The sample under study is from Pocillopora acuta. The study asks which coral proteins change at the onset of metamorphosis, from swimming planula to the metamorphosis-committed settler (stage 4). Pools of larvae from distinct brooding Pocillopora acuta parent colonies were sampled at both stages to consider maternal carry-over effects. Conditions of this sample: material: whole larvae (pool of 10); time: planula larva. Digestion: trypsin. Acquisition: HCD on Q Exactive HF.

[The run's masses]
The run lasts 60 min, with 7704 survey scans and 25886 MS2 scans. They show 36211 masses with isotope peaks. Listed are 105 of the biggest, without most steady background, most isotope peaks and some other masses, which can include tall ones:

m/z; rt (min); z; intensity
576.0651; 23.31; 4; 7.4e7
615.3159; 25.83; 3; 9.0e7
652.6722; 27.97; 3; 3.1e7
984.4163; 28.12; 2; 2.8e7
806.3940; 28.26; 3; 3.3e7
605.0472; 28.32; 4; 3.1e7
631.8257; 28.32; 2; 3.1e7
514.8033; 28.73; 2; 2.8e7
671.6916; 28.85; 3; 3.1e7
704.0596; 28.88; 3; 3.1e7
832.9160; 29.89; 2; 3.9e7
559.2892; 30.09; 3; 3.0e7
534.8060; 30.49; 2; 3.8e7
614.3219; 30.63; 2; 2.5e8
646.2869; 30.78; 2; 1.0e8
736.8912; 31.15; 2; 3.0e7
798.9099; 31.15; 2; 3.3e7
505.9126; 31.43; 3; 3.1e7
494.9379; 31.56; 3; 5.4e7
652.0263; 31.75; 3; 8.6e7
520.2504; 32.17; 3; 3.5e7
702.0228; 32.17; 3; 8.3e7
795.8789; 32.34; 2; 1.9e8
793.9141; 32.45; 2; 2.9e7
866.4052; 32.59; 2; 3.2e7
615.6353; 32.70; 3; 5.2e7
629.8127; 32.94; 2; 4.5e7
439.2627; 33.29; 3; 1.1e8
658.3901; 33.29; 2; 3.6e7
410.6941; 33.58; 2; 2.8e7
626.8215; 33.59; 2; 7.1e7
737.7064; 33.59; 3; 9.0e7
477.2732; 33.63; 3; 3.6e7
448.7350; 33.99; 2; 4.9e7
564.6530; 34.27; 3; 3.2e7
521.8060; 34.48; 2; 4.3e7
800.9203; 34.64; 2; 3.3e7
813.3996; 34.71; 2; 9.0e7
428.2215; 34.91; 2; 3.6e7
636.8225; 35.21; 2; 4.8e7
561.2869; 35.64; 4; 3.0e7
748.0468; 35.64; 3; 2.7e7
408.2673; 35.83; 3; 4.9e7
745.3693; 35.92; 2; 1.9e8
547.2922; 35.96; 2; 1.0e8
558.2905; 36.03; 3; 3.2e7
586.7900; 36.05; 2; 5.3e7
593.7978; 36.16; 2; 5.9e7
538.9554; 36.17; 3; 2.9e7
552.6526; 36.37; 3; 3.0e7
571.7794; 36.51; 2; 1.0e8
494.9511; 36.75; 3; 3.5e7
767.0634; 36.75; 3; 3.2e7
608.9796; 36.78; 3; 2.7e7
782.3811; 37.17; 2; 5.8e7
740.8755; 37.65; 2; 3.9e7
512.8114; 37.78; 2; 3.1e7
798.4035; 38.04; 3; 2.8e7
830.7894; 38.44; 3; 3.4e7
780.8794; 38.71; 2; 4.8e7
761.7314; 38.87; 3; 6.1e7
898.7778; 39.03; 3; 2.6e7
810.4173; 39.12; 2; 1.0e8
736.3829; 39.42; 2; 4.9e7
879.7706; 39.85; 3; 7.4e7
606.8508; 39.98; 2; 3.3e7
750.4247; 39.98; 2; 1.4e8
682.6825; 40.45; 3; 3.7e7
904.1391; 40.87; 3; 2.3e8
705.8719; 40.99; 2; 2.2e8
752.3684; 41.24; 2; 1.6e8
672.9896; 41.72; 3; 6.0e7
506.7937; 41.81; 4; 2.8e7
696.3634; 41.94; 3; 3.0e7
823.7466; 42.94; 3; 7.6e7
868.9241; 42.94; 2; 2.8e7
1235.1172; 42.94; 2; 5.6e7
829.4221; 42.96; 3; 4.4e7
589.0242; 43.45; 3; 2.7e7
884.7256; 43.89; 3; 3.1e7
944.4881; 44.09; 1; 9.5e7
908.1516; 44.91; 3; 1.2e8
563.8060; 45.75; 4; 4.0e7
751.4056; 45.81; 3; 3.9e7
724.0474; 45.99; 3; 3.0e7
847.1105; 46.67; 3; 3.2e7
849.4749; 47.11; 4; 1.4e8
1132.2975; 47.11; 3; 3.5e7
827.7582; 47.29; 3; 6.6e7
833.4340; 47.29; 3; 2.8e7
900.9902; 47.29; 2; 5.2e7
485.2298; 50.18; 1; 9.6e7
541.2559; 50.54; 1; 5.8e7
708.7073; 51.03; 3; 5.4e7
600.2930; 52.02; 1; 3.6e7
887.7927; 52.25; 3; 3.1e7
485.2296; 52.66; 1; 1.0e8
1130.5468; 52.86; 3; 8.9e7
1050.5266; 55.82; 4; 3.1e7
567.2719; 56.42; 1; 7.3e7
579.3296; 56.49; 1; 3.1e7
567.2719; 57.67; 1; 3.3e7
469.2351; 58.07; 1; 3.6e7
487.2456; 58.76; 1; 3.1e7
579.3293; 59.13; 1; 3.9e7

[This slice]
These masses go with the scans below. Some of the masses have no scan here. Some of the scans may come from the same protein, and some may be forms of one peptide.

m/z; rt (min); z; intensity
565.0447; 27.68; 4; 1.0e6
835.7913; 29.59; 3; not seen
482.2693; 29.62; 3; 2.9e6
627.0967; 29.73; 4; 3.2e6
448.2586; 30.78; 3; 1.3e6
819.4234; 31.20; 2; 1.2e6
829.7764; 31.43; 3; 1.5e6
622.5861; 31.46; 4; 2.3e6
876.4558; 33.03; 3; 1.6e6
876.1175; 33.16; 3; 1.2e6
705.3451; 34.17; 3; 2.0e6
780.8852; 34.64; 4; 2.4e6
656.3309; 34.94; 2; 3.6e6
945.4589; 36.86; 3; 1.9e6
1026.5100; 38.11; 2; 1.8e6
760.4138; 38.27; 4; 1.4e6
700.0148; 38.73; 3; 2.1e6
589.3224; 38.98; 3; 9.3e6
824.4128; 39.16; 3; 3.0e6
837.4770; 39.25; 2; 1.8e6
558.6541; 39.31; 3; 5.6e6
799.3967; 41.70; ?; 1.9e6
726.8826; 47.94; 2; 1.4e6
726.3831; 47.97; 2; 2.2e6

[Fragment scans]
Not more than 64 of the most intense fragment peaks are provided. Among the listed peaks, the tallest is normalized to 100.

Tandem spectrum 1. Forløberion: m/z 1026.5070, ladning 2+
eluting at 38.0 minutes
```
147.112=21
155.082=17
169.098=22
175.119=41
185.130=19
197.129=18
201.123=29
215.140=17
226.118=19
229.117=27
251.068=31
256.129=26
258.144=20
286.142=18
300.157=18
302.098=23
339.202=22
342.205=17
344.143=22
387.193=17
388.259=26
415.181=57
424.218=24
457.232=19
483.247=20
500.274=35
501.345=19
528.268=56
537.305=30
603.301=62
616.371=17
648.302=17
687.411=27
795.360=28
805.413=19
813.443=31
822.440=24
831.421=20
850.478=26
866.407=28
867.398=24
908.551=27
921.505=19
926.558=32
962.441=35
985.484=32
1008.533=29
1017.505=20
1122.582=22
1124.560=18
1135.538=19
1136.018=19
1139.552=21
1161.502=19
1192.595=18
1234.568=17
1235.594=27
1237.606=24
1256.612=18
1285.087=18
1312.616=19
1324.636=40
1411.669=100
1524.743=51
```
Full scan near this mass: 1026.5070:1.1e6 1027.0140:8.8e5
Ranking:
#1 LADDLLSSDNSAYADIIQK - high, 99%
Annotated peaks: y13 at 1411.669, b4 at 415.181, b5 at 528.268, y14 at 1524.743, y12 at 1324.636, a5 at 500.274, y9 at 1008.533, y6 at 687.411, y3 at 388.259, y7 at 850.478, y11 at 1237.606, internal-ADD at 302.098, y10 at 1122.582, y1 at 147.112, prec-H2O++ at 1017.505, y2-NH3 at 258.144, y8 at 921.505, y4 at 501.345, internal-DDLL at 457.232, b2 at 185.130, b3 at 300.157, internal-DLL at 342.205, y5 at 616.371

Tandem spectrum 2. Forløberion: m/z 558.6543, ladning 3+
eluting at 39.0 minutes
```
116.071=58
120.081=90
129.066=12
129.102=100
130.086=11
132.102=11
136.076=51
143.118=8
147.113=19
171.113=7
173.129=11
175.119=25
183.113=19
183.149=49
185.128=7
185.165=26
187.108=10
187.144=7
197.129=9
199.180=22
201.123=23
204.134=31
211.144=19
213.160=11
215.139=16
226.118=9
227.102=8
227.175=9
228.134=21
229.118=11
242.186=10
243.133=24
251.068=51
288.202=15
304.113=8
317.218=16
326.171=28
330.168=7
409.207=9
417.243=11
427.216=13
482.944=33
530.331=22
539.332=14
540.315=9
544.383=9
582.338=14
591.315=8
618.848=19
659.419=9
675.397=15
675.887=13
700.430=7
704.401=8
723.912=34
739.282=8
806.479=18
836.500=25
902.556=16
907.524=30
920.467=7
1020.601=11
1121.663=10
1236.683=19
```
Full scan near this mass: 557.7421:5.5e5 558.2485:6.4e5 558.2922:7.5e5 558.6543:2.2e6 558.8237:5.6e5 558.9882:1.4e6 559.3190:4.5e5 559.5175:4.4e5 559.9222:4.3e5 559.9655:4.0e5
Ranking:
#1 GAVPLDTLTFDKVIGK - high, 99%
Annotated peaks: y1-H2O at 129.102, immonium F at 120.081, y13++ at 723.912, y13+++ at 482.944, y2 at 204.134, y8 at 907.524, internal-PLD at 326.171, b3 at 228.134, y1 at 147.113, y11 at 1236.683, y11++ at 618.848, y7 at 806.479, y3 at 317.218, internal-PLDT at 427.216, b2 at 129.066, y1-NH3 at 130.086, y9 at 1020.601, y10 at 1121.663, y2-NH3 at 187.108, y5 at 544.383, internal-LDT at 330.168

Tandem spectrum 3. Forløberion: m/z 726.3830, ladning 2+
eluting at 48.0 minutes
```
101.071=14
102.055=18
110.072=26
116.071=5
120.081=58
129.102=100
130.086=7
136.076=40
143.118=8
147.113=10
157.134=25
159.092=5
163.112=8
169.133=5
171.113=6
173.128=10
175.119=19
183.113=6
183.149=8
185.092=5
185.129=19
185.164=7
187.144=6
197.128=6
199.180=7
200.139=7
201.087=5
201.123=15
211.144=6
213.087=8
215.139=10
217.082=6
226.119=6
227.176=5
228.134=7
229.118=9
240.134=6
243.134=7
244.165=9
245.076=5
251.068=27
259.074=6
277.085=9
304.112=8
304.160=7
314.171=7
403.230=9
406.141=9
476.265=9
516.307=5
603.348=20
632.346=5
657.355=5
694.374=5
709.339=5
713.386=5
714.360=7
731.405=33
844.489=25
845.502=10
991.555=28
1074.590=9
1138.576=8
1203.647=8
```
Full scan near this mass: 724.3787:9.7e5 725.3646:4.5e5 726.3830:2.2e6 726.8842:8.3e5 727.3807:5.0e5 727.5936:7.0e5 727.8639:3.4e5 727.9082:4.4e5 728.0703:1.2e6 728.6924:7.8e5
Ranking:
#1 ALEM(+15.99)FLQSLVER - high, 99%
Annotated peaks: immonium F at 120.081, y6 at 731.405, y8 at 991.555, a2 at 157.134, y7 at 844.489, y5 at 603.348, b2 at 185.129, y1 at 175.119, immonium E at 102.055, immonium Q at 101.071, y9-CH4SO at 1074.590, y3 at 403.230, y2 at 304.160, b3 at 314.171

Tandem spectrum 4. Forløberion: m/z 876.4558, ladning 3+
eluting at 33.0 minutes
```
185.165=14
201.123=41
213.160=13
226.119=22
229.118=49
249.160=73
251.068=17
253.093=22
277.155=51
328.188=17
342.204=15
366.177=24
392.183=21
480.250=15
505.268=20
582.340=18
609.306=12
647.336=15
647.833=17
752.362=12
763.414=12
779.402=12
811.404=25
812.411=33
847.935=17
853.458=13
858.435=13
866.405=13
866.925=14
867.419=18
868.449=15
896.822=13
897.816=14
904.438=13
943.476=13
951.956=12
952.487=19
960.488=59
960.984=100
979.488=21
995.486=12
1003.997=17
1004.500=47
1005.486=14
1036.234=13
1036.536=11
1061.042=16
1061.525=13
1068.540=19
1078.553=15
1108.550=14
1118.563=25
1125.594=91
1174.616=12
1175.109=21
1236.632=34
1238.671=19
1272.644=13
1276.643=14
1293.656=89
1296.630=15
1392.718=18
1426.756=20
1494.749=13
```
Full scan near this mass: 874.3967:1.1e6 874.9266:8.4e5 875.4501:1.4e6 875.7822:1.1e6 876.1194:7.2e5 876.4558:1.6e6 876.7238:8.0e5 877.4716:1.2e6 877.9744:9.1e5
Ranking:
#1 LYLDLSPQSNTVGPANTSNTTKFR via the M+3 peak - medium, 75%
#2 LYLDLSPQ(+0.98)SNTVGPANTSNTTKFR via the M+2 peak - very low, 10%
Either deamidation, or the instrument picked a heavier isotope.
Annotated peaks (first sequence): y18++ 13C at 960.984, y12 at 1293.656, a2 at 249.160, y18++ at 960.488, b2 at 277.155, y19++ 13C at 1004.500, y11 at 1236.632, internal-GPA at 226.119, internal-YLD at 392.183, y22++ 13C at 1175.109, b4 at 505.268, y9 at 1068.540, y13 at 1392.718, y19++ at 1003.997, y12++ 13C at 647.833, y16++ at 847.935, internal-LDL at 342.204, y12++ at 647.336, y12-NH3 at 1276.643, y7 at 853.458, y19-NH3++ at 995.486, y18-NH3++ at 951.956, y22++ at 1174.616

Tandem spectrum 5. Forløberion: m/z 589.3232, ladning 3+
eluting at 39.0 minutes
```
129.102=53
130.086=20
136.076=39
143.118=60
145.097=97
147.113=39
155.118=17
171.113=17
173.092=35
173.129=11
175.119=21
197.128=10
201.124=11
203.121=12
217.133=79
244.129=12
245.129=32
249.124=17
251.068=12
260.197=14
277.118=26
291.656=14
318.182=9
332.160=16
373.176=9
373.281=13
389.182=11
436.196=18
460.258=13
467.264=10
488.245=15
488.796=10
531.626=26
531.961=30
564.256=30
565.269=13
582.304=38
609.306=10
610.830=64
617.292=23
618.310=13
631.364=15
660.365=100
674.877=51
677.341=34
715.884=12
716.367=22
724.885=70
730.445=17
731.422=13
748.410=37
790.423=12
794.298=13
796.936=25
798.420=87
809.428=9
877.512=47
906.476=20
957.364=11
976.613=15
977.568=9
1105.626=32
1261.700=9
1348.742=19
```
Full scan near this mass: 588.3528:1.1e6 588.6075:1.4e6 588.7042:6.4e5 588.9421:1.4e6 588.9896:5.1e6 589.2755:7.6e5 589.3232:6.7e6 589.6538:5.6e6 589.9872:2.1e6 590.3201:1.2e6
Ranking:
#1 GIFEVGRTPGGLPFYR - fairly high, 90%
Annotated peaks: y12++ at 660.365, y14++ at 798.420, y13++ at 724.885, y11++ at 610.830, a2 at 143.118, immonium Y at 136.076, y4 at 582.304, y13-NH3++ at 716.367, y1 at 175.119, y8 at 906.476, b2 at 171.113, y4++ at 291.656, y13-H2O++ at 715.884, b3 at 318.182, y7 at 809.428
Looks chimeric with: TAPFSGVEVFNKDLLK (3+, m/z 588.99): y1 at 147.113, b2 at 173.092, y2 at 260.197, y3 at 373.281, y6 at 730.445, y7 at 877.512, y9 at 1105.626, y12 at 1348.742

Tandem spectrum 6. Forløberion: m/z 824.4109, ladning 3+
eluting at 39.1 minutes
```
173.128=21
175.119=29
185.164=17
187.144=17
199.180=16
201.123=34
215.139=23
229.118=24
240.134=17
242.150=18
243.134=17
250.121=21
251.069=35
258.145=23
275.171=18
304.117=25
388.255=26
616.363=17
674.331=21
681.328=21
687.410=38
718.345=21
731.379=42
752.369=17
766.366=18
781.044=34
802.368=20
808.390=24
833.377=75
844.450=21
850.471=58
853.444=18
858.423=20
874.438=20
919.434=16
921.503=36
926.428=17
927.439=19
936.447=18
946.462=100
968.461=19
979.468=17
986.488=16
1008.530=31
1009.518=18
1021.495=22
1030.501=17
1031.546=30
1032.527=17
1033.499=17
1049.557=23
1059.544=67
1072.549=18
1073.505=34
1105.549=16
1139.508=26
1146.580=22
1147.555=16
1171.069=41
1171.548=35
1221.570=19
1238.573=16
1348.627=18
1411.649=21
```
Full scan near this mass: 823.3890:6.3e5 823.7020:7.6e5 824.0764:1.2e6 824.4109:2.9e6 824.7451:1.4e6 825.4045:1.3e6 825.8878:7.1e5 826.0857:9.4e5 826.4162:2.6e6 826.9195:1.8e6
Ranking:
#1 FDRLADDLLSSDNSAYADIIQK via the M+1 peak - high, 98%
Annotated peaks: b8 at 946.462, b7 at 833.377, b9 at 1059.544, y7 at 850.471, y6 at 687.410, y8 at 921.503, y9 at 1008.530, a9 at 1031.546, y3 at 388.255, y2-NH3 at 258.145, b10 at 1146.580, b6 at 718.345, y13 at 1411.649, b15-NH3++ at 802.368, b12 at 1348.627, y2 at 275.171, b14-H2O++ at 766.366, y5 at 616.363, y10-NH3 at 1105.549

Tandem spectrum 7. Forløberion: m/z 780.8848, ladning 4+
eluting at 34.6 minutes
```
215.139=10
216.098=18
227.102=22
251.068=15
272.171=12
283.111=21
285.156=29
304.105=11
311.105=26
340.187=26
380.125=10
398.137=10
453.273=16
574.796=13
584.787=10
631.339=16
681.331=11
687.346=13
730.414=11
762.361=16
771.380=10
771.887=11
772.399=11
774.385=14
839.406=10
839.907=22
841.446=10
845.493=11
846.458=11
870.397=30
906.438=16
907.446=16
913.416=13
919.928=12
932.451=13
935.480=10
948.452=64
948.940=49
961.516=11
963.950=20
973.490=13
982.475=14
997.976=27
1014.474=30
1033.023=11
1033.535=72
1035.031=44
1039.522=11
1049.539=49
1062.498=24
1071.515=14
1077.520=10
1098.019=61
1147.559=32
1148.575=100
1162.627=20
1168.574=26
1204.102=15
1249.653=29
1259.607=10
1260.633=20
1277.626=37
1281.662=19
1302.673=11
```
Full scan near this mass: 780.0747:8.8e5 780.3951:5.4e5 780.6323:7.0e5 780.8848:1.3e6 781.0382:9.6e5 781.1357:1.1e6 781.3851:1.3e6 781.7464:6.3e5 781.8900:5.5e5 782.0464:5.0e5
Ranking:
#1 ASSQPELLVAEVGVSEYGEKENDDLRER via the M+1 peak - fairly high, 90%
Annotated peaks: y16++ at 948.452, y19++ at 1098.019, y20++ at 1147.559, y14++ at 870.397, y17++ at 997.976, internal-PEL at 340.187, y18++ at 1062.498, y22++ at 1260.633, b13 at 1281.662, internal-PELL at 453.273, y12++ at 762.361, y21++ at 1204.102, b27+++ at 982.475, y15++ at 919.928

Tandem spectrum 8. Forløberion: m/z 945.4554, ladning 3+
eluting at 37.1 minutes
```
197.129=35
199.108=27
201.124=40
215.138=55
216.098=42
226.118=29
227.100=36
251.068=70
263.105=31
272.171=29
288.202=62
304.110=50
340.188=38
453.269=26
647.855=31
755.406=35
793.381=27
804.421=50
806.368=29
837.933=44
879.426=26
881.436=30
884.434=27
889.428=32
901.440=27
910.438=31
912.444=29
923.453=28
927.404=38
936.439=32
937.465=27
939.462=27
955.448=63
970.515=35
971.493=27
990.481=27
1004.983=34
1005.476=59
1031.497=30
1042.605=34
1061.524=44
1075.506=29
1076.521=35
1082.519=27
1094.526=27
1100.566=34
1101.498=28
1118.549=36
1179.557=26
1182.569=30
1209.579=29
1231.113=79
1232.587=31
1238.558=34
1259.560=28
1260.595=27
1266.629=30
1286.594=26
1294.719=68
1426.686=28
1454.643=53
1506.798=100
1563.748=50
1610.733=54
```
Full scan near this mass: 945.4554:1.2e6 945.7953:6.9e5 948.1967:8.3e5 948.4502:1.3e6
Ranking:
#1 ASSQPELLVAEVGVSEYGEKENDDLR - fairly high, 90%
Annotated peaks: y22++ at 1231.113, y17++ at 955.448, y2 at 288.202, y18++ 13C at 1005.476, y14 at 1610.733, y12 at 1454.643, y19++ at 1061.524, internal-PEL at 340.188, y18++ at 1004.983, y10 at 1238.558, y7 at 889.428, y21++ at 1182.569, y9 at 1075.506, prec-H2O+++ at 939.462, internal-PELL at 453.269

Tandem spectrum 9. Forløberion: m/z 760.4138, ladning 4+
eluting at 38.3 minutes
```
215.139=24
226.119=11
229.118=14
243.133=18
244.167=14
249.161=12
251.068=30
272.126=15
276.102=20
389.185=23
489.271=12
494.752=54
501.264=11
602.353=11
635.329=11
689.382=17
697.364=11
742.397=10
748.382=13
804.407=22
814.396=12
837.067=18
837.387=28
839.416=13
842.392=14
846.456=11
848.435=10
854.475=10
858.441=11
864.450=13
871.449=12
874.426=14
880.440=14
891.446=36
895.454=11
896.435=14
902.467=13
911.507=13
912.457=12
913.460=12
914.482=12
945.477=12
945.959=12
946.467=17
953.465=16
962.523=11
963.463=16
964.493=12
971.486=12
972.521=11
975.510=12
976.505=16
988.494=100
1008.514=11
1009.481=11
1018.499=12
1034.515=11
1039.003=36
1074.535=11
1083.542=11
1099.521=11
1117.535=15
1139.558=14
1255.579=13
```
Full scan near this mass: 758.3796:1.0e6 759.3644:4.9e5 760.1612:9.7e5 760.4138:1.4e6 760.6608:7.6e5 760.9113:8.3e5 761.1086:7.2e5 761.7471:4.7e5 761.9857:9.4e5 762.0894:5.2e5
Ranking:
#1 M(+15.99)QIFVKTLTGKTITLEVEPSDSIENVK via the M+2 peak - fairly high, 90%
Annotated peaks: y9 at 988.494, y9++ at 494.752, y8 at 891.446, b3 at 389.185, y7 at 804.407, b2 at 276.102, y6 at 689.382, y10 at 1117.535, y8-NH3 at 874.426, y4 at 489.271, b5 at 635.329, y10-H2O at 1099.521, y5 at 602.353, b7-H2O at 846.456

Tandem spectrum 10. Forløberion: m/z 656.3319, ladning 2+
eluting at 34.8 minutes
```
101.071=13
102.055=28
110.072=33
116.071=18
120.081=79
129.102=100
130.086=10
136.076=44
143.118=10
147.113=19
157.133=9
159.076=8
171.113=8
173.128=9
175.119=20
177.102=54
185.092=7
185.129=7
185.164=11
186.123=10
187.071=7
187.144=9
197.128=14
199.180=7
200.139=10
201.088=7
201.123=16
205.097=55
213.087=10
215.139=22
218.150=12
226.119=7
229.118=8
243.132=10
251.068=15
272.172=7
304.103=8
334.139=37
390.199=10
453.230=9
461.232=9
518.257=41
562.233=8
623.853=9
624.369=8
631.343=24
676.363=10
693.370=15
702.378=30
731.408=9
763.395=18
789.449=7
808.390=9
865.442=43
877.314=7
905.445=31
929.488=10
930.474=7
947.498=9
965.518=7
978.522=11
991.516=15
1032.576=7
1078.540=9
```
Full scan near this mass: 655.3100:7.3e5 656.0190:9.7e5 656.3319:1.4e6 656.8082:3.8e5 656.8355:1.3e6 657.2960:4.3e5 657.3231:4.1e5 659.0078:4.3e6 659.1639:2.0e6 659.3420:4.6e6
Ranking:
#1 GFEIYAIGAGDAK - high, 99%
Annotated peaks: y1-H2O at 129.102, immonium F at 120.081, b2 at 205.097, a2 at 177.102, immonium Y at 136.076, y9 at 865.442, y6 at 518.257, b3 at 334.139, y8 at 702.378, immonium E at 102.055, y7 at 631.343, internal-EI-CO at 215.139, y1 at 147.113, y2-NH3 at 201.123, y2 at 218.150, y10 at 978.522, internal-IG-CO at 143.118, y4 at 390.199, y1-NH3 at 130.086, y2-H2O at 200.139, internal-EI at 243.132, internal-AI-CO at 157.133, y5 at 461.232, internal-DA-CO at 159.076, internal-IG at 171.113, internal-AI at 185.129, internal-DA at 187.071

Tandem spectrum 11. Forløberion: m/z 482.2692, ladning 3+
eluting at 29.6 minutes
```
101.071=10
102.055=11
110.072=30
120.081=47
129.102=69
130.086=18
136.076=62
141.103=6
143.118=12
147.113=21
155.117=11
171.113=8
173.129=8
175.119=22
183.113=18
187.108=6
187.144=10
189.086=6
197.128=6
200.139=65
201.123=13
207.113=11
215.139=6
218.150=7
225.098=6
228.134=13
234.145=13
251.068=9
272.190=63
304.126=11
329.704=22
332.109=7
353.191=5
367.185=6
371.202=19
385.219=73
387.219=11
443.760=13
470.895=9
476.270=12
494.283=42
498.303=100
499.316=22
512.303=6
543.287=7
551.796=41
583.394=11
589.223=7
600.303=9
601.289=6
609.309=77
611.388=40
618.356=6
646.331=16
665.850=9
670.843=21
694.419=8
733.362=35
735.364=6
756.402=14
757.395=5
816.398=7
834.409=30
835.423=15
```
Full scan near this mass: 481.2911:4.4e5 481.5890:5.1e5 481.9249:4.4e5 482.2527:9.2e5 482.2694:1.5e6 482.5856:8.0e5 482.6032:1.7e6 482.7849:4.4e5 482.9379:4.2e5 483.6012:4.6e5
Ranking:
#1 RLDILTSFQHSK - high, 99%
Annotated peaks: b4 at 498.303, b3 at 385.219, y1-H2O at 129.102, immonium F at 120.081, b5 at 611.388, y6 at 733.362, y7 at 834.409, immonium H at 110.072, y1 at 147.113, y3 at 371.202, y1-NH3 at 130.086, y5 at 646.331, y2 at 234.145, a5 at 583.394, immonium Q at 101.071, b6-H2O at 694.419, y7-H2O at 816.398, y6++ at 367.185, y3-H2O at 353.191

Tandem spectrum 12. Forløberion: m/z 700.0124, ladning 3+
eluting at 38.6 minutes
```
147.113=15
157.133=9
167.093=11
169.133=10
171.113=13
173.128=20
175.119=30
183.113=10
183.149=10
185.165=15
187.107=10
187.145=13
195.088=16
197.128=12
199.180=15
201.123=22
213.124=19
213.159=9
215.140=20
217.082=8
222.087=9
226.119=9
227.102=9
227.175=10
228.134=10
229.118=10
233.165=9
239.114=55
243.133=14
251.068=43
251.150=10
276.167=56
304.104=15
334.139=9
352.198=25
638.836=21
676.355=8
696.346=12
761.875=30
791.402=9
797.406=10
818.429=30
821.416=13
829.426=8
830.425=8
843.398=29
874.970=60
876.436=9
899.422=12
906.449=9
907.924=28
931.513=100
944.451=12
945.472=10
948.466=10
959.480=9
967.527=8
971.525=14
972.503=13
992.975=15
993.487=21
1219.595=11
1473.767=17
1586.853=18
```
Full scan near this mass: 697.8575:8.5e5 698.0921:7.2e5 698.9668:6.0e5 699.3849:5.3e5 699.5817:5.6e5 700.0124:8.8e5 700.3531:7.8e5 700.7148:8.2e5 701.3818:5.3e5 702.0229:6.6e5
Ranking:
#1 LGIEYMDINLDTYPERR - high, 99%
Annotated peaks: y1 at 175.119, y12++ at 761.875, y13++ at 843.398, y14++ at 907.924, y10++ at 638.836, y16++ at 992.975, b2 at 171.113, y11++ at 696.346

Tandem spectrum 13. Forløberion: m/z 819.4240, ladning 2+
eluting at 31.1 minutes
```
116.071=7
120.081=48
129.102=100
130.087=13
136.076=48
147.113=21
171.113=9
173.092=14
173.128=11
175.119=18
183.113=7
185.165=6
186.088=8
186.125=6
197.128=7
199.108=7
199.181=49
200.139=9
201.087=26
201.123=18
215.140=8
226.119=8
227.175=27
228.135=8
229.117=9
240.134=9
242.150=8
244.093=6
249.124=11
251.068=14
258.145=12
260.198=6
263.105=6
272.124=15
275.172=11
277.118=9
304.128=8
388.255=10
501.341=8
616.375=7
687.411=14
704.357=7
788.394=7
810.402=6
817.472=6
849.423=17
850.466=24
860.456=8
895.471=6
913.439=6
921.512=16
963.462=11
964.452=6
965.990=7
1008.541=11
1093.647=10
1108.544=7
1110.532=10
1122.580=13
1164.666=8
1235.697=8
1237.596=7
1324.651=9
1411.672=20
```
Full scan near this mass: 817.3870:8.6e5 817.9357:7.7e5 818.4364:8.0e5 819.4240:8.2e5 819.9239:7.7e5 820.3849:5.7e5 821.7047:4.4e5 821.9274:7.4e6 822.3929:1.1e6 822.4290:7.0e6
Compared with scan 1, the neutral mass is about 414.17 Da lighter. Shared peaks include that scan's y6, y7, y8, y9, y10, y11, y12 and y13.
Ranking:
#1 LLSSDNSAYADIIQK - high, 99%
Annotated peaks: y1-H2O at 129.102, a2 at 199.181, immonium Y at 136.076, b2 at 227.175, y7 at 850.466, y1 at 147.113, y13 at 1411.672, y8 at 921.512, y6 at 687.411, y10 at 1122.580, y1-NH3 at 130.087, y2-NH3 at 258.145, y9 at 1008.541, y2 at 275.172, y3 at 388.255, y12 at 1324.651, y4 at 501.341, y11 at 1237.596, y5 at 616.375

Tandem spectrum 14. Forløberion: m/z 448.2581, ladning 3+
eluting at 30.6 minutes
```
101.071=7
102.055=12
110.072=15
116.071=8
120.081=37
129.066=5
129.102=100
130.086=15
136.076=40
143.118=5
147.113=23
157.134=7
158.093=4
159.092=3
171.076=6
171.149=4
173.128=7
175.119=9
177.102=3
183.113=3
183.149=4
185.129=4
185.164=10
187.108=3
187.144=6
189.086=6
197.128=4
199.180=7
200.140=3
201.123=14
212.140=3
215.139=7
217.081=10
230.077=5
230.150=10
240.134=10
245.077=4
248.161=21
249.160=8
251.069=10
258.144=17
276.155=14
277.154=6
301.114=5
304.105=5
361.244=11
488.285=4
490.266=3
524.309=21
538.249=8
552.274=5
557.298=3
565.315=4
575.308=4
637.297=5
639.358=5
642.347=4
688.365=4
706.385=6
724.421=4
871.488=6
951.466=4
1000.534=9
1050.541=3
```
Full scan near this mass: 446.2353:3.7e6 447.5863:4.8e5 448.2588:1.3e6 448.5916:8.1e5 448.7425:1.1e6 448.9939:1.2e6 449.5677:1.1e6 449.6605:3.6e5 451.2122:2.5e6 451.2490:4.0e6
Ranking:
#1 LTKEFSIYLTK - high, 99%
Annotated peaks: y1-H2O at 129.102, immonium Y at 136.076, immonium F at 120.081, y1 at 147.113, y2 at 248.161, y4 at 524.309, y1-NH3 at 130.086, immonium E at 102.055, y3 at 361.244, y2-H2O at 230.150, y8 at 1000.534, y2-NH3++ at 116.071, b2 at 215.139, a2 at 187.144, y7 at 871.488, y6 at 724.421, b2-H2O at 197.128, b6-H2O at 688.365

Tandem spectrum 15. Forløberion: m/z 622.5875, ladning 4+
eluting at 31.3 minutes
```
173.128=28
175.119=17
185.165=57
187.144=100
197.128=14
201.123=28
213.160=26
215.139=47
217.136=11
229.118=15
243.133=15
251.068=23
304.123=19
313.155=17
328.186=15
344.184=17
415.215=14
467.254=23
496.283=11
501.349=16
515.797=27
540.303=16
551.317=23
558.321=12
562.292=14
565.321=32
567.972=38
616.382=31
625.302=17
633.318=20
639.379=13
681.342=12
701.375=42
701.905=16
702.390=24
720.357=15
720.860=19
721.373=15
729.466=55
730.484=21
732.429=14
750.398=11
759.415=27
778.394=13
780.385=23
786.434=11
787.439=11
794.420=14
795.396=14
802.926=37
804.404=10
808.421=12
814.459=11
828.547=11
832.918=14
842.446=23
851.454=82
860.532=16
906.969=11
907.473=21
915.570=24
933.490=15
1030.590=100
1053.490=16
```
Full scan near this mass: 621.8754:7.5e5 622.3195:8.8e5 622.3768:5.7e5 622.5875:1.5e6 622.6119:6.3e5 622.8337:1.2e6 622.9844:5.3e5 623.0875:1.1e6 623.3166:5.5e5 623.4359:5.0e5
Ranking:
#1 TITLEVEPSDSIENVKTKIQDK - fairly high, 90%
Annotated peaks: a2 at 187.144, y15++ at 851.454, b2 at 215.139, y15+++ at 567.972, y14++ at 802.926, y13++ at 759.415, y15-H2O++ at 842.446, y16-NH3++ at 907.473, internal-TLE at 344.184, y7 at 860.532, y12++ at 701.905, b5-H2O at 540.303, y14-NH3++ at 794.420, b2-H2O at 197.128, y6 at 732.429, b6-H2O at 639.379, b5 at 558.321, y16-H2O++ at 906.969, y13-H2O++ at 750.398, b7 13C at 787.439, b7 at 786.434

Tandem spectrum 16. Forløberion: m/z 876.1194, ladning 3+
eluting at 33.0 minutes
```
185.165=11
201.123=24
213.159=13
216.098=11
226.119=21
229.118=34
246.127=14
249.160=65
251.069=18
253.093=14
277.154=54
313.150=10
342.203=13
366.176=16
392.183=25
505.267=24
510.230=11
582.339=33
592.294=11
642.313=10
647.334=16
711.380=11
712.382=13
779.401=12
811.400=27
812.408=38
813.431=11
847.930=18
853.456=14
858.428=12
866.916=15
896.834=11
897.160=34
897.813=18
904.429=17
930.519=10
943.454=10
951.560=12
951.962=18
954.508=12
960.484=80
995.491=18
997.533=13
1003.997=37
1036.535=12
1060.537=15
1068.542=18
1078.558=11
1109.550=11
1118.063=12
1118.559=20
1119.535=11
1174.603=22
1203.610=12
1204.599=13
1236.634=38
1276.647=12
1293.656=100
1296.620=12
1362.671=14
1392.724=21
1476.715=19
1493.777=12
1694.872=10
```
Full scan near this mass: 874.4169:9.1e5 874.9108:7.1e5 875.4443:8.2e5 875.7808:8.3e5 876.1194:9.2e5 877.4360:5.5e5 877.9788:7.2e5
Ranking:
#1 LYLDLSPQSNTVGPANTSNTTKFR via the M+2 peak - high, 99%
Annotated peaks: y12 at 1293.656, y18++ at 960.484, a2 at 249.160, b2 at 277.154, y11 at 1236.634, y19++ at 1003.997, internal-LD at 229.118, internal-YLD at 392.183, internal-LS at 201.123, b4 at 505.267, y22++ at 1174.603, y13 at 1392.724, internal-PQ at 226.119, y21++ 13C at 1118.559, y18-NH3++ at 951.962, y16++ at 847.930, y19-NH3++ at 995.491, y9 at 1068.542, y12++ at 647.334, y20++ at 1060.537, y7 at 853.456, internal-LDL at 342.203, y12-NH3 at 1276.647, y21++ at 1118.063, y8 at 954.508, y14 at 1493.777, internal-QS at 216.098, y21-NH3++ at 1109.550, y16 at 1694.872, internal-SPQ at 313.150

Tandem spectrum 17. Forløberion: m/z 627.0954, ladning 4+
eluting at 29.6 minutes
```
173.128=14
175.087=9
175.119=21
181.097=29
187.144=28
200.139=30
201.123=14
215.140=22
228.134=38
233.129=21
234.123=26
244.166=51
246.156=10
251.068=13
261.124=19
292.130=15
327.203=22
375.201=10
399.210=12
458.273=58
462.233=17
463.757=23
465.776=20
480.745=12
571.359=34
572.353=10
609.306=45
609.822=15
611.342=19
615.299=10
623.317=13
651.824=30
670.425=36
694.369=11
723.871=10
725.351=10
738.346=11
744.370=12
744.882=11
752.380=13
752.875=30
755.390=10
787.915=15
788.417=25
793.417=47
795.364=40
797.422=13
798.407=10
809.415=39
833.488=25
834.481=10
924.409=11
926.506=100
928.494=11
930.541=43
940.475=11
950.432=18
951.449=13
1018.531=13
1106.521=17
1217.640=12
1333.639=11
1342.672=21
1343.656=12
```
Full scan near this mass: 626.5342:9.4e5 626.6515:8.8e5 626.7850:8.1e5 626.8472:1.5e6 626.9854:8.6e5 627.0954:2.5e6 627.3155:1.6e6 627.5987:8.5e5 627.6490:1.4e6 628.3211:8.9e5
Ranking:
#1 KINLGVGAYRDDSGKPYVLPSVR via the M+1 peak - fairly high, 90%
Annotated peaks: y4 at 458.273, y8 at 930.541, internal-VGA at 228.134, y6 at 670.425, y5 at 571.359, y7 at 833.488, b15++ 13C at 788.417, y6-NH3++ at 327.203, y1 at 175.119, y8++ at 465.776, internal-GAY at 292.130, b15++ at 787.915, y19++ at 1018.531, b14++ at 723.871

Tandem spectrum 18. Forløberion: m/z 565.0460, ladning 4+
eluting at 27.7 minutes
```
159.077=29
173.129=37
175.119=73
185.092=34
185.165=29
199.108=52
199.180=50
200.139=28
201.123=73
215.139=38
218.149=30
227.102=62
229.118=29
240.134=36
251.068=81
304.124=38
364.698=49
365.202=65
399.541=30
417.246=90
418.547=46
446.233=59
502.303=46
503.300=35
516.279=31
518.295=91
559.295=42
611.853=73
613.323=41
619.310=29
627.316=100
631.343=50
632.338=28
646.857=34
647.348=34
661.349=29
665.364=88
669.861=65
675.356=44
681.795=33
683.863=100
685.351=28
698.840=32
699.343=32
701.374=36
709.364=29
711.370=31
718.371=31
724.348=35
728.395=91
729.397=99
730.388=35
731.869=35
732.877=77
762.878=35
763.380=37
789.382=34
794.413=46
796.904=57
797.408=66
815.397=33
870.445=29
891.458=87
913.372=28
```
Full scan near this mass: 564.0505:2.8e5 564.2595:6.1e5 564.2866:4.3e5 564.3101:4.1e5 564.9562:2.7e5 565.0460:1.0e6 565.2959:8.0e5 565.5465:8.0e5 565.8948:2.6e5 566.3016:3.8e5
Ranking:
#1 KQDKEYGPIHGLPEFTGAAAK - fairly high, 90%
Annotated peaks: b12++ at 683.863, b11++ at 627.316, y6 at 518.295, y5 at 417.246, y7 at 665.364, y9 at 891.458, y2-NH3 at 201.123, b14++ 13C at 797.408, y9++ at 446.233, b14++ at 796.904, y8 at 794.413, b11+++ at 418.547, b12-NH3++ at 675.356, b2-NH3 at 240.134, y7-H2O at 647.348, y2 at 218.149, b10+++ at 399.541, b15++ at 870.445, y2-H2O at 200.139

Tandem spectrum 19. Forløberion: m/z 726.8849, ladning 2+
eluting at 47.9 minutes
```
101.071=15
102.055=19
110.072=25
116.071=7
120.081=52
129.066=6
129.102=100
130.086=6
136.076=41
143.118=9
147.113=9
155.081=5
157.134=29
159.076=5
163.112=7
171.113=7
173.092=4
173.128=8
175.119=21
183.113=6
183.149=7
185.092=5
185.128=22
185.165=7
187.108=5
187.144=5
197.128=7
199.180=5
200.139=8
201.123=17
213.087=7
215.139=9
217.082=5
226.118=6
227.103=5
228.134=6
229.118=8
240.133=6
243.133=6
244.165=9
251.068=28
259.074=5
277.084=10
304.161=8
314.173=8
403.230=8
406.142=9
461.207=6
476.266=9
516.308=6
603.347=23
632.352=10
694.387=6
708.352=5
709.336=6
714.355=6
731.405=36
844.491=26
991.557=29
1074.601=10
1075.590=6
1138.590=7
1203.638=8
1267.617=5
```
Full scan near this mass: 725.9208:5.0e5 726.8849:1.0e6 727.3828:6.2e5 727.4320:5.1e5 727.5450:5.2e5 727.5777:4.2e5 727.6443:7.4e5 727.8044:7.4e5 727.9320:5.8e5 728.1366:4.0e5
Ranking:
#1 ALEM(+15.99)FLQSLVER via the M+1 peak - high, 99%
Annotated peaks: immonium F at 120.081, y6 at 731.405, a2 at 157.134, y8 at 991.557, y7 at 844.491, y5 at 603.347, b2 at 185.128, y1 at 175.119, immonium E at 102.055, immonium Q at 101.071, y9-CH4SO at 1074.601, y3 at 403.230, y2 at 304.161, b3 at 314.173, y10-CH4SO at 1203.638, y9 at 1138.590, prec-CH4SO++ at 694.387, b4 at 461.207

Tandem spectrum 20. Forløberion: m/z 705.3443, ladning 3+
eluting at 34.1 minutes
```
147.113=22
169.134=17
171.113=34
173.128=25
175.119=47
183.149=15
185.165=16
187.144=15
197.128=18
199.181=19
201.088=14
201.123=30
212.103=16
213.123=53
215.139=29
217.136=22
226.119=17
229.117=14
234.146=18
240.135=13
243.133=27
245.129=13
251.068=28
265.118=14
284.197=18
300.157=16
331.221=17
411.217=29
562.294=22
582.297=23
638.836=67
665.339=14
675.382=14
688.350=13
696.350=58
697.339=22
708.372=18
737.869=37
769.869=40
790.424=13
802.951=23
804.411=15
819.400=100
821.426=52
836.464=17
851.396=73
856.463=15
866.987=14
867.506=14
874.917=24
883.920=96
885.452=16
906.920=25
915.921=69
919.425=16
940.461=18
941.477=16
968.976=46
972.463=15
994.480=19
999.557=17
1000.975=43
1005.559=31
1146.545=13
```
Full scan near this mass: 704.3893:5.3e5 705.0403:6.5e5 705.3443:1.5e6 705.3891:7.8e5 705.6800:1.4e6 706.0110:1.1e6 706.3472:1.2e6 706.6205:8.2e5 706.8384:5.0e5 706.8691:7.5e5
Compared with scan 12, this peptide measures about 16.00 Da heavier. Recurring here: scan 12's b2, y1, y10++ and y11++. Moved by the same mass, divided by the ion's charge: that scan's y12++ to 769.869, y13++ to 851.396, y14++ to 915.921, y16++ to 1000.975.
Ranking:
#1 LGIEYM(+15.99)DINLDTYPERR - high, 99%
Annotated peaks: y13-CH4SO++ at 819.400, y14-CH4SO++ at 883.920, y13++ at 851.396, y14++ at 915.921, y10++ at 638.836, y11++ at 696.350, y6 at 821.426, y1 at 175.119, y16-CH4SO++ at 968.976, y16++ at 1000.975, y12++ at 769.869, y12-CH4SO++ at 737.869, b2 at 171.113, y6++ at 411.217, y14-H2O++ at 906.920, y9++ at 582.297, b3 at 284.197, y15-CH4SO++ at 940.461, y2 at 331.221, y7-NH3 at 919.425, internal-GIE at 300.157, y15++ at 972.463, y9-NH3 at 1146.545

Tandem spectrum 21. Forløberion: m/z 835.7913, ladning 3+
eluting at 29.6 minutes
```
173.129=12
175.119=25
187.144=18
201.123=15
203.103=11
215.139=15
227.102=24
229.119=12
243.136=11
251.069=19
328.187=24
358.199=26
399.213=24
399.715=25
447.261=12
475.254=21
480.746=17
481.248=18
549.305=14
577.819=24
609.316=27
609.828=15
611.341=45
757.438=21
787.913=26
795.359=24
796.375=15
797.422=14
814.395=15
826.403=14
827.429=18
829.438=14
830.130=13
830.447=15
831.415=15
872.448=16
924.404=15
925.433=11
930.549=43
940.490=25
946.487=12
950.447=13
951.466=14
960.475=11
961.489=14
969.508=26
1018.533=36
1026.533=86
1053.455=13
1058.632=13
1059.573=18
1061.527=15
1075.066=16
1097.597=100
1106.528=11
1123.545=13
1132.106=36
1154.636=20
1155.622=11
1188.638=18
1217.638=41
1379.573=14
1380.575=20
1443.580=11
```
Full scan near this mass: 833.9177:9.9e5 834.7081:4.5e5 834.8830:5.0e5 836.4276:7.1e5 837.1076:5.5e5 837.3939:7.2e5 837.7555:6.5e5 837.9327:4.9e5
Ranking:
#1 KINLGVGAYRDDSGKPYVLPSVR via the M+1 peak - fairly high, 90%
Annotated peaks: y8 at 930.549, y19++ at 1018.533, y21++ at 1132.106, b15++ at 787.913, y1 at 175.119, y17++ at 940.490, b16-H2O++ at 827.429, y22++ at 1188.638, y20++ at 1075.066, y9 at 1058.632

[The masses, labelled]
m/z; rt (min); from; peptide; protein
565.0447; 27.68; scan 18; KQDKEYGPIHGLPEFTGAAAK; Aspartate aminotransferase (A0AAU9VME9)
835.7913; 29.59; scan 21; KINLGVGAYRDDSGKPYVLPSVR via the M+1 peak; Aspartate aminotransferase (A0AAU9VME9)
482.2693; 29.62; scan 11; RLDILTSFQHSK; Endoplasmic reticulum resident protein 29 (A0AAU9WEA6)
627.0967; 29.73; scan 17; KINLGVGAYRDDSGKPYVLPSVR via the M+1 peak; Aspartate aminotransferase (A0AAU9VME9)
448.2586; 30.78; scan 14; LTKEFSIYLTK; Aspartate aminotransferase (A0AAU9VME9)
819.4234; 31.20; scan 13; LLSSDNSAYADIIQK; Endoplasmic reticulum resident protein 29 (A0AAU9WEA6)
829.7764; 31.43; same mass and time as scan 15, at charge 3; TITLEVEPSDSIENVKTKIQDK; Ubiquitin-like domain-containing protein (A0AAU9XE89)
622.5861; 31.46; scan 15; TITLEVEPSDSIENVKTKIQDK; Ubiquitin-like domain-containing protein (A0AAU9XE89)
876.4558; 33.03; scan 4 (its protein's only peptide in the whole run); LYLDLSPQSNTVGPANTSNTTKFR via the M+3 peak (uncertain); Uncharacterized protein (A0A3M6UNA0) (rests on one peptide)
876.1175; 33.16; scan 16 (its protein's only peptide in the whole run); LYLDLSPQSNTVGPANTSNTTKFR via the M+2 peak; Uncharacterized protein (A0A3M6UNA0) (rests on one peptide)
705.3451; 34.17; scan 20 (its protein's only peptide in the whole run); LGIEYM(+15.99)DINLDTYPERR; DEP domain-containing protein (A0A3M6UHV9) (rests on one peptide)
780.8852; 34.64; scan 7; ASSQPELLVAEVGVSEYGEKENDDLRER via the M+1 peak; a variant or close relative of Endoplasmic reticulum resident protein 29 (A0AAU9WEA6)
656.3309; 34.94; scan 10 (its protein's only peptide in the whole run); GFEIYAIGAGDAK; VWFA domain-containing protein (A0A3M6USS9) (rests on one peptide)
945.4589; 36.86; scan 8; ASSQPELLVAEVGVSEYGEKENDDLR; a variant or close relative of Endoplasmic reticulum resident protein 29 (A0AAU9WEA6)
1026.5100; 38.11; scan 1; LADDLLSSDNSAYADIIQK; Endoplasmic reticulum resident protein 29 (A0AAU9WEA6)
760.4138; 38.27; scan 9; M(+15.99)QIFVKTLTGKTITLEVEPSDSIENVK via the M+2 peak; Ubiquitin-like domain-containing protein (A0AAU9XE89)
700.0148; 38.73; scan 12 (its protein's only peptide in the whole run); LGIEYMDINLDTYPERR; DEP domain-containing protein (A0A3M6UHV9) (rests on one peptide)
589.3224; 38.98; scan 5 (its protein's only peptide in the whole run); GIFEVGRTPGGLPFYR; Uncharacterized protein (A0A3M6UNA0) (rests on one peptide)
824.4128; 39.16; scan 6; FDRLADDLLSSDNSAYADIIQK via the M+1 peak; Endoplasmic reticulum resident protein 29 (A0AAU9WEA6)
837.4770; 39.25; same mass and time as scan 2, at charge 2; GAVPLDTLTFDKVIGK; Endoplasmic reticulum resident protein 29 (A0AAU9WEA6)
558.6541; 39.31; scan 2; GAVPLDTLTFDKVIGK; Endoplasmic reticulum resident protein 29 (A0AAU9WEA6)
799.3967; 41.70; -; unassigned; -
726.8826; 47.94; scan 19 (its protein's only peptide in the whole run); ALEM(+15.99)FLQSLVER via the M+1 peak; Dr1-associated corepressor (A0A3M6U972) (rests on one peptide)
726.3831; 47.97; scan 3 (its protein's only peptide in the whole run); ALEM(+15.99)FLQSLVER; Dr1-associated corepressor (A0A3M6U972) (rests on one peptide)

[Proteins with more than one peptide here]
- Scans 1, 2, 6, 7, 8, 11 and 13: 7 peptides of Endoplasmic reticulum resident protein 29 (PMEA_00002705, A0AAU9WEA6, Pocillopora meandrina) or of its close relatives.
- Scans 4, 5 and 16: 2 peptides of Uncharacterized protein (pdam_00007284, A0A3M6UNA0, Pocillopora damicornis). These scans cover residues 134-149 and 201-224 of its 232 residues.
- Scans 9 and 15: 2 peptides of Ubiquitin-like domain-containing protein (PMEA_00022365, A0AAU9XE89, Pocillopora meandrina). These scans cover residues 1-33 of its 203 residues.
- Scans 14, 17, 18 and 21: 3 peptides of Aspartate aminotransferase (PMEA_00000730, A0AAU9VME9, Pocillopora meandrina). These scans cover residues 57-79, 88-108 and 391-401 of its 427 residues.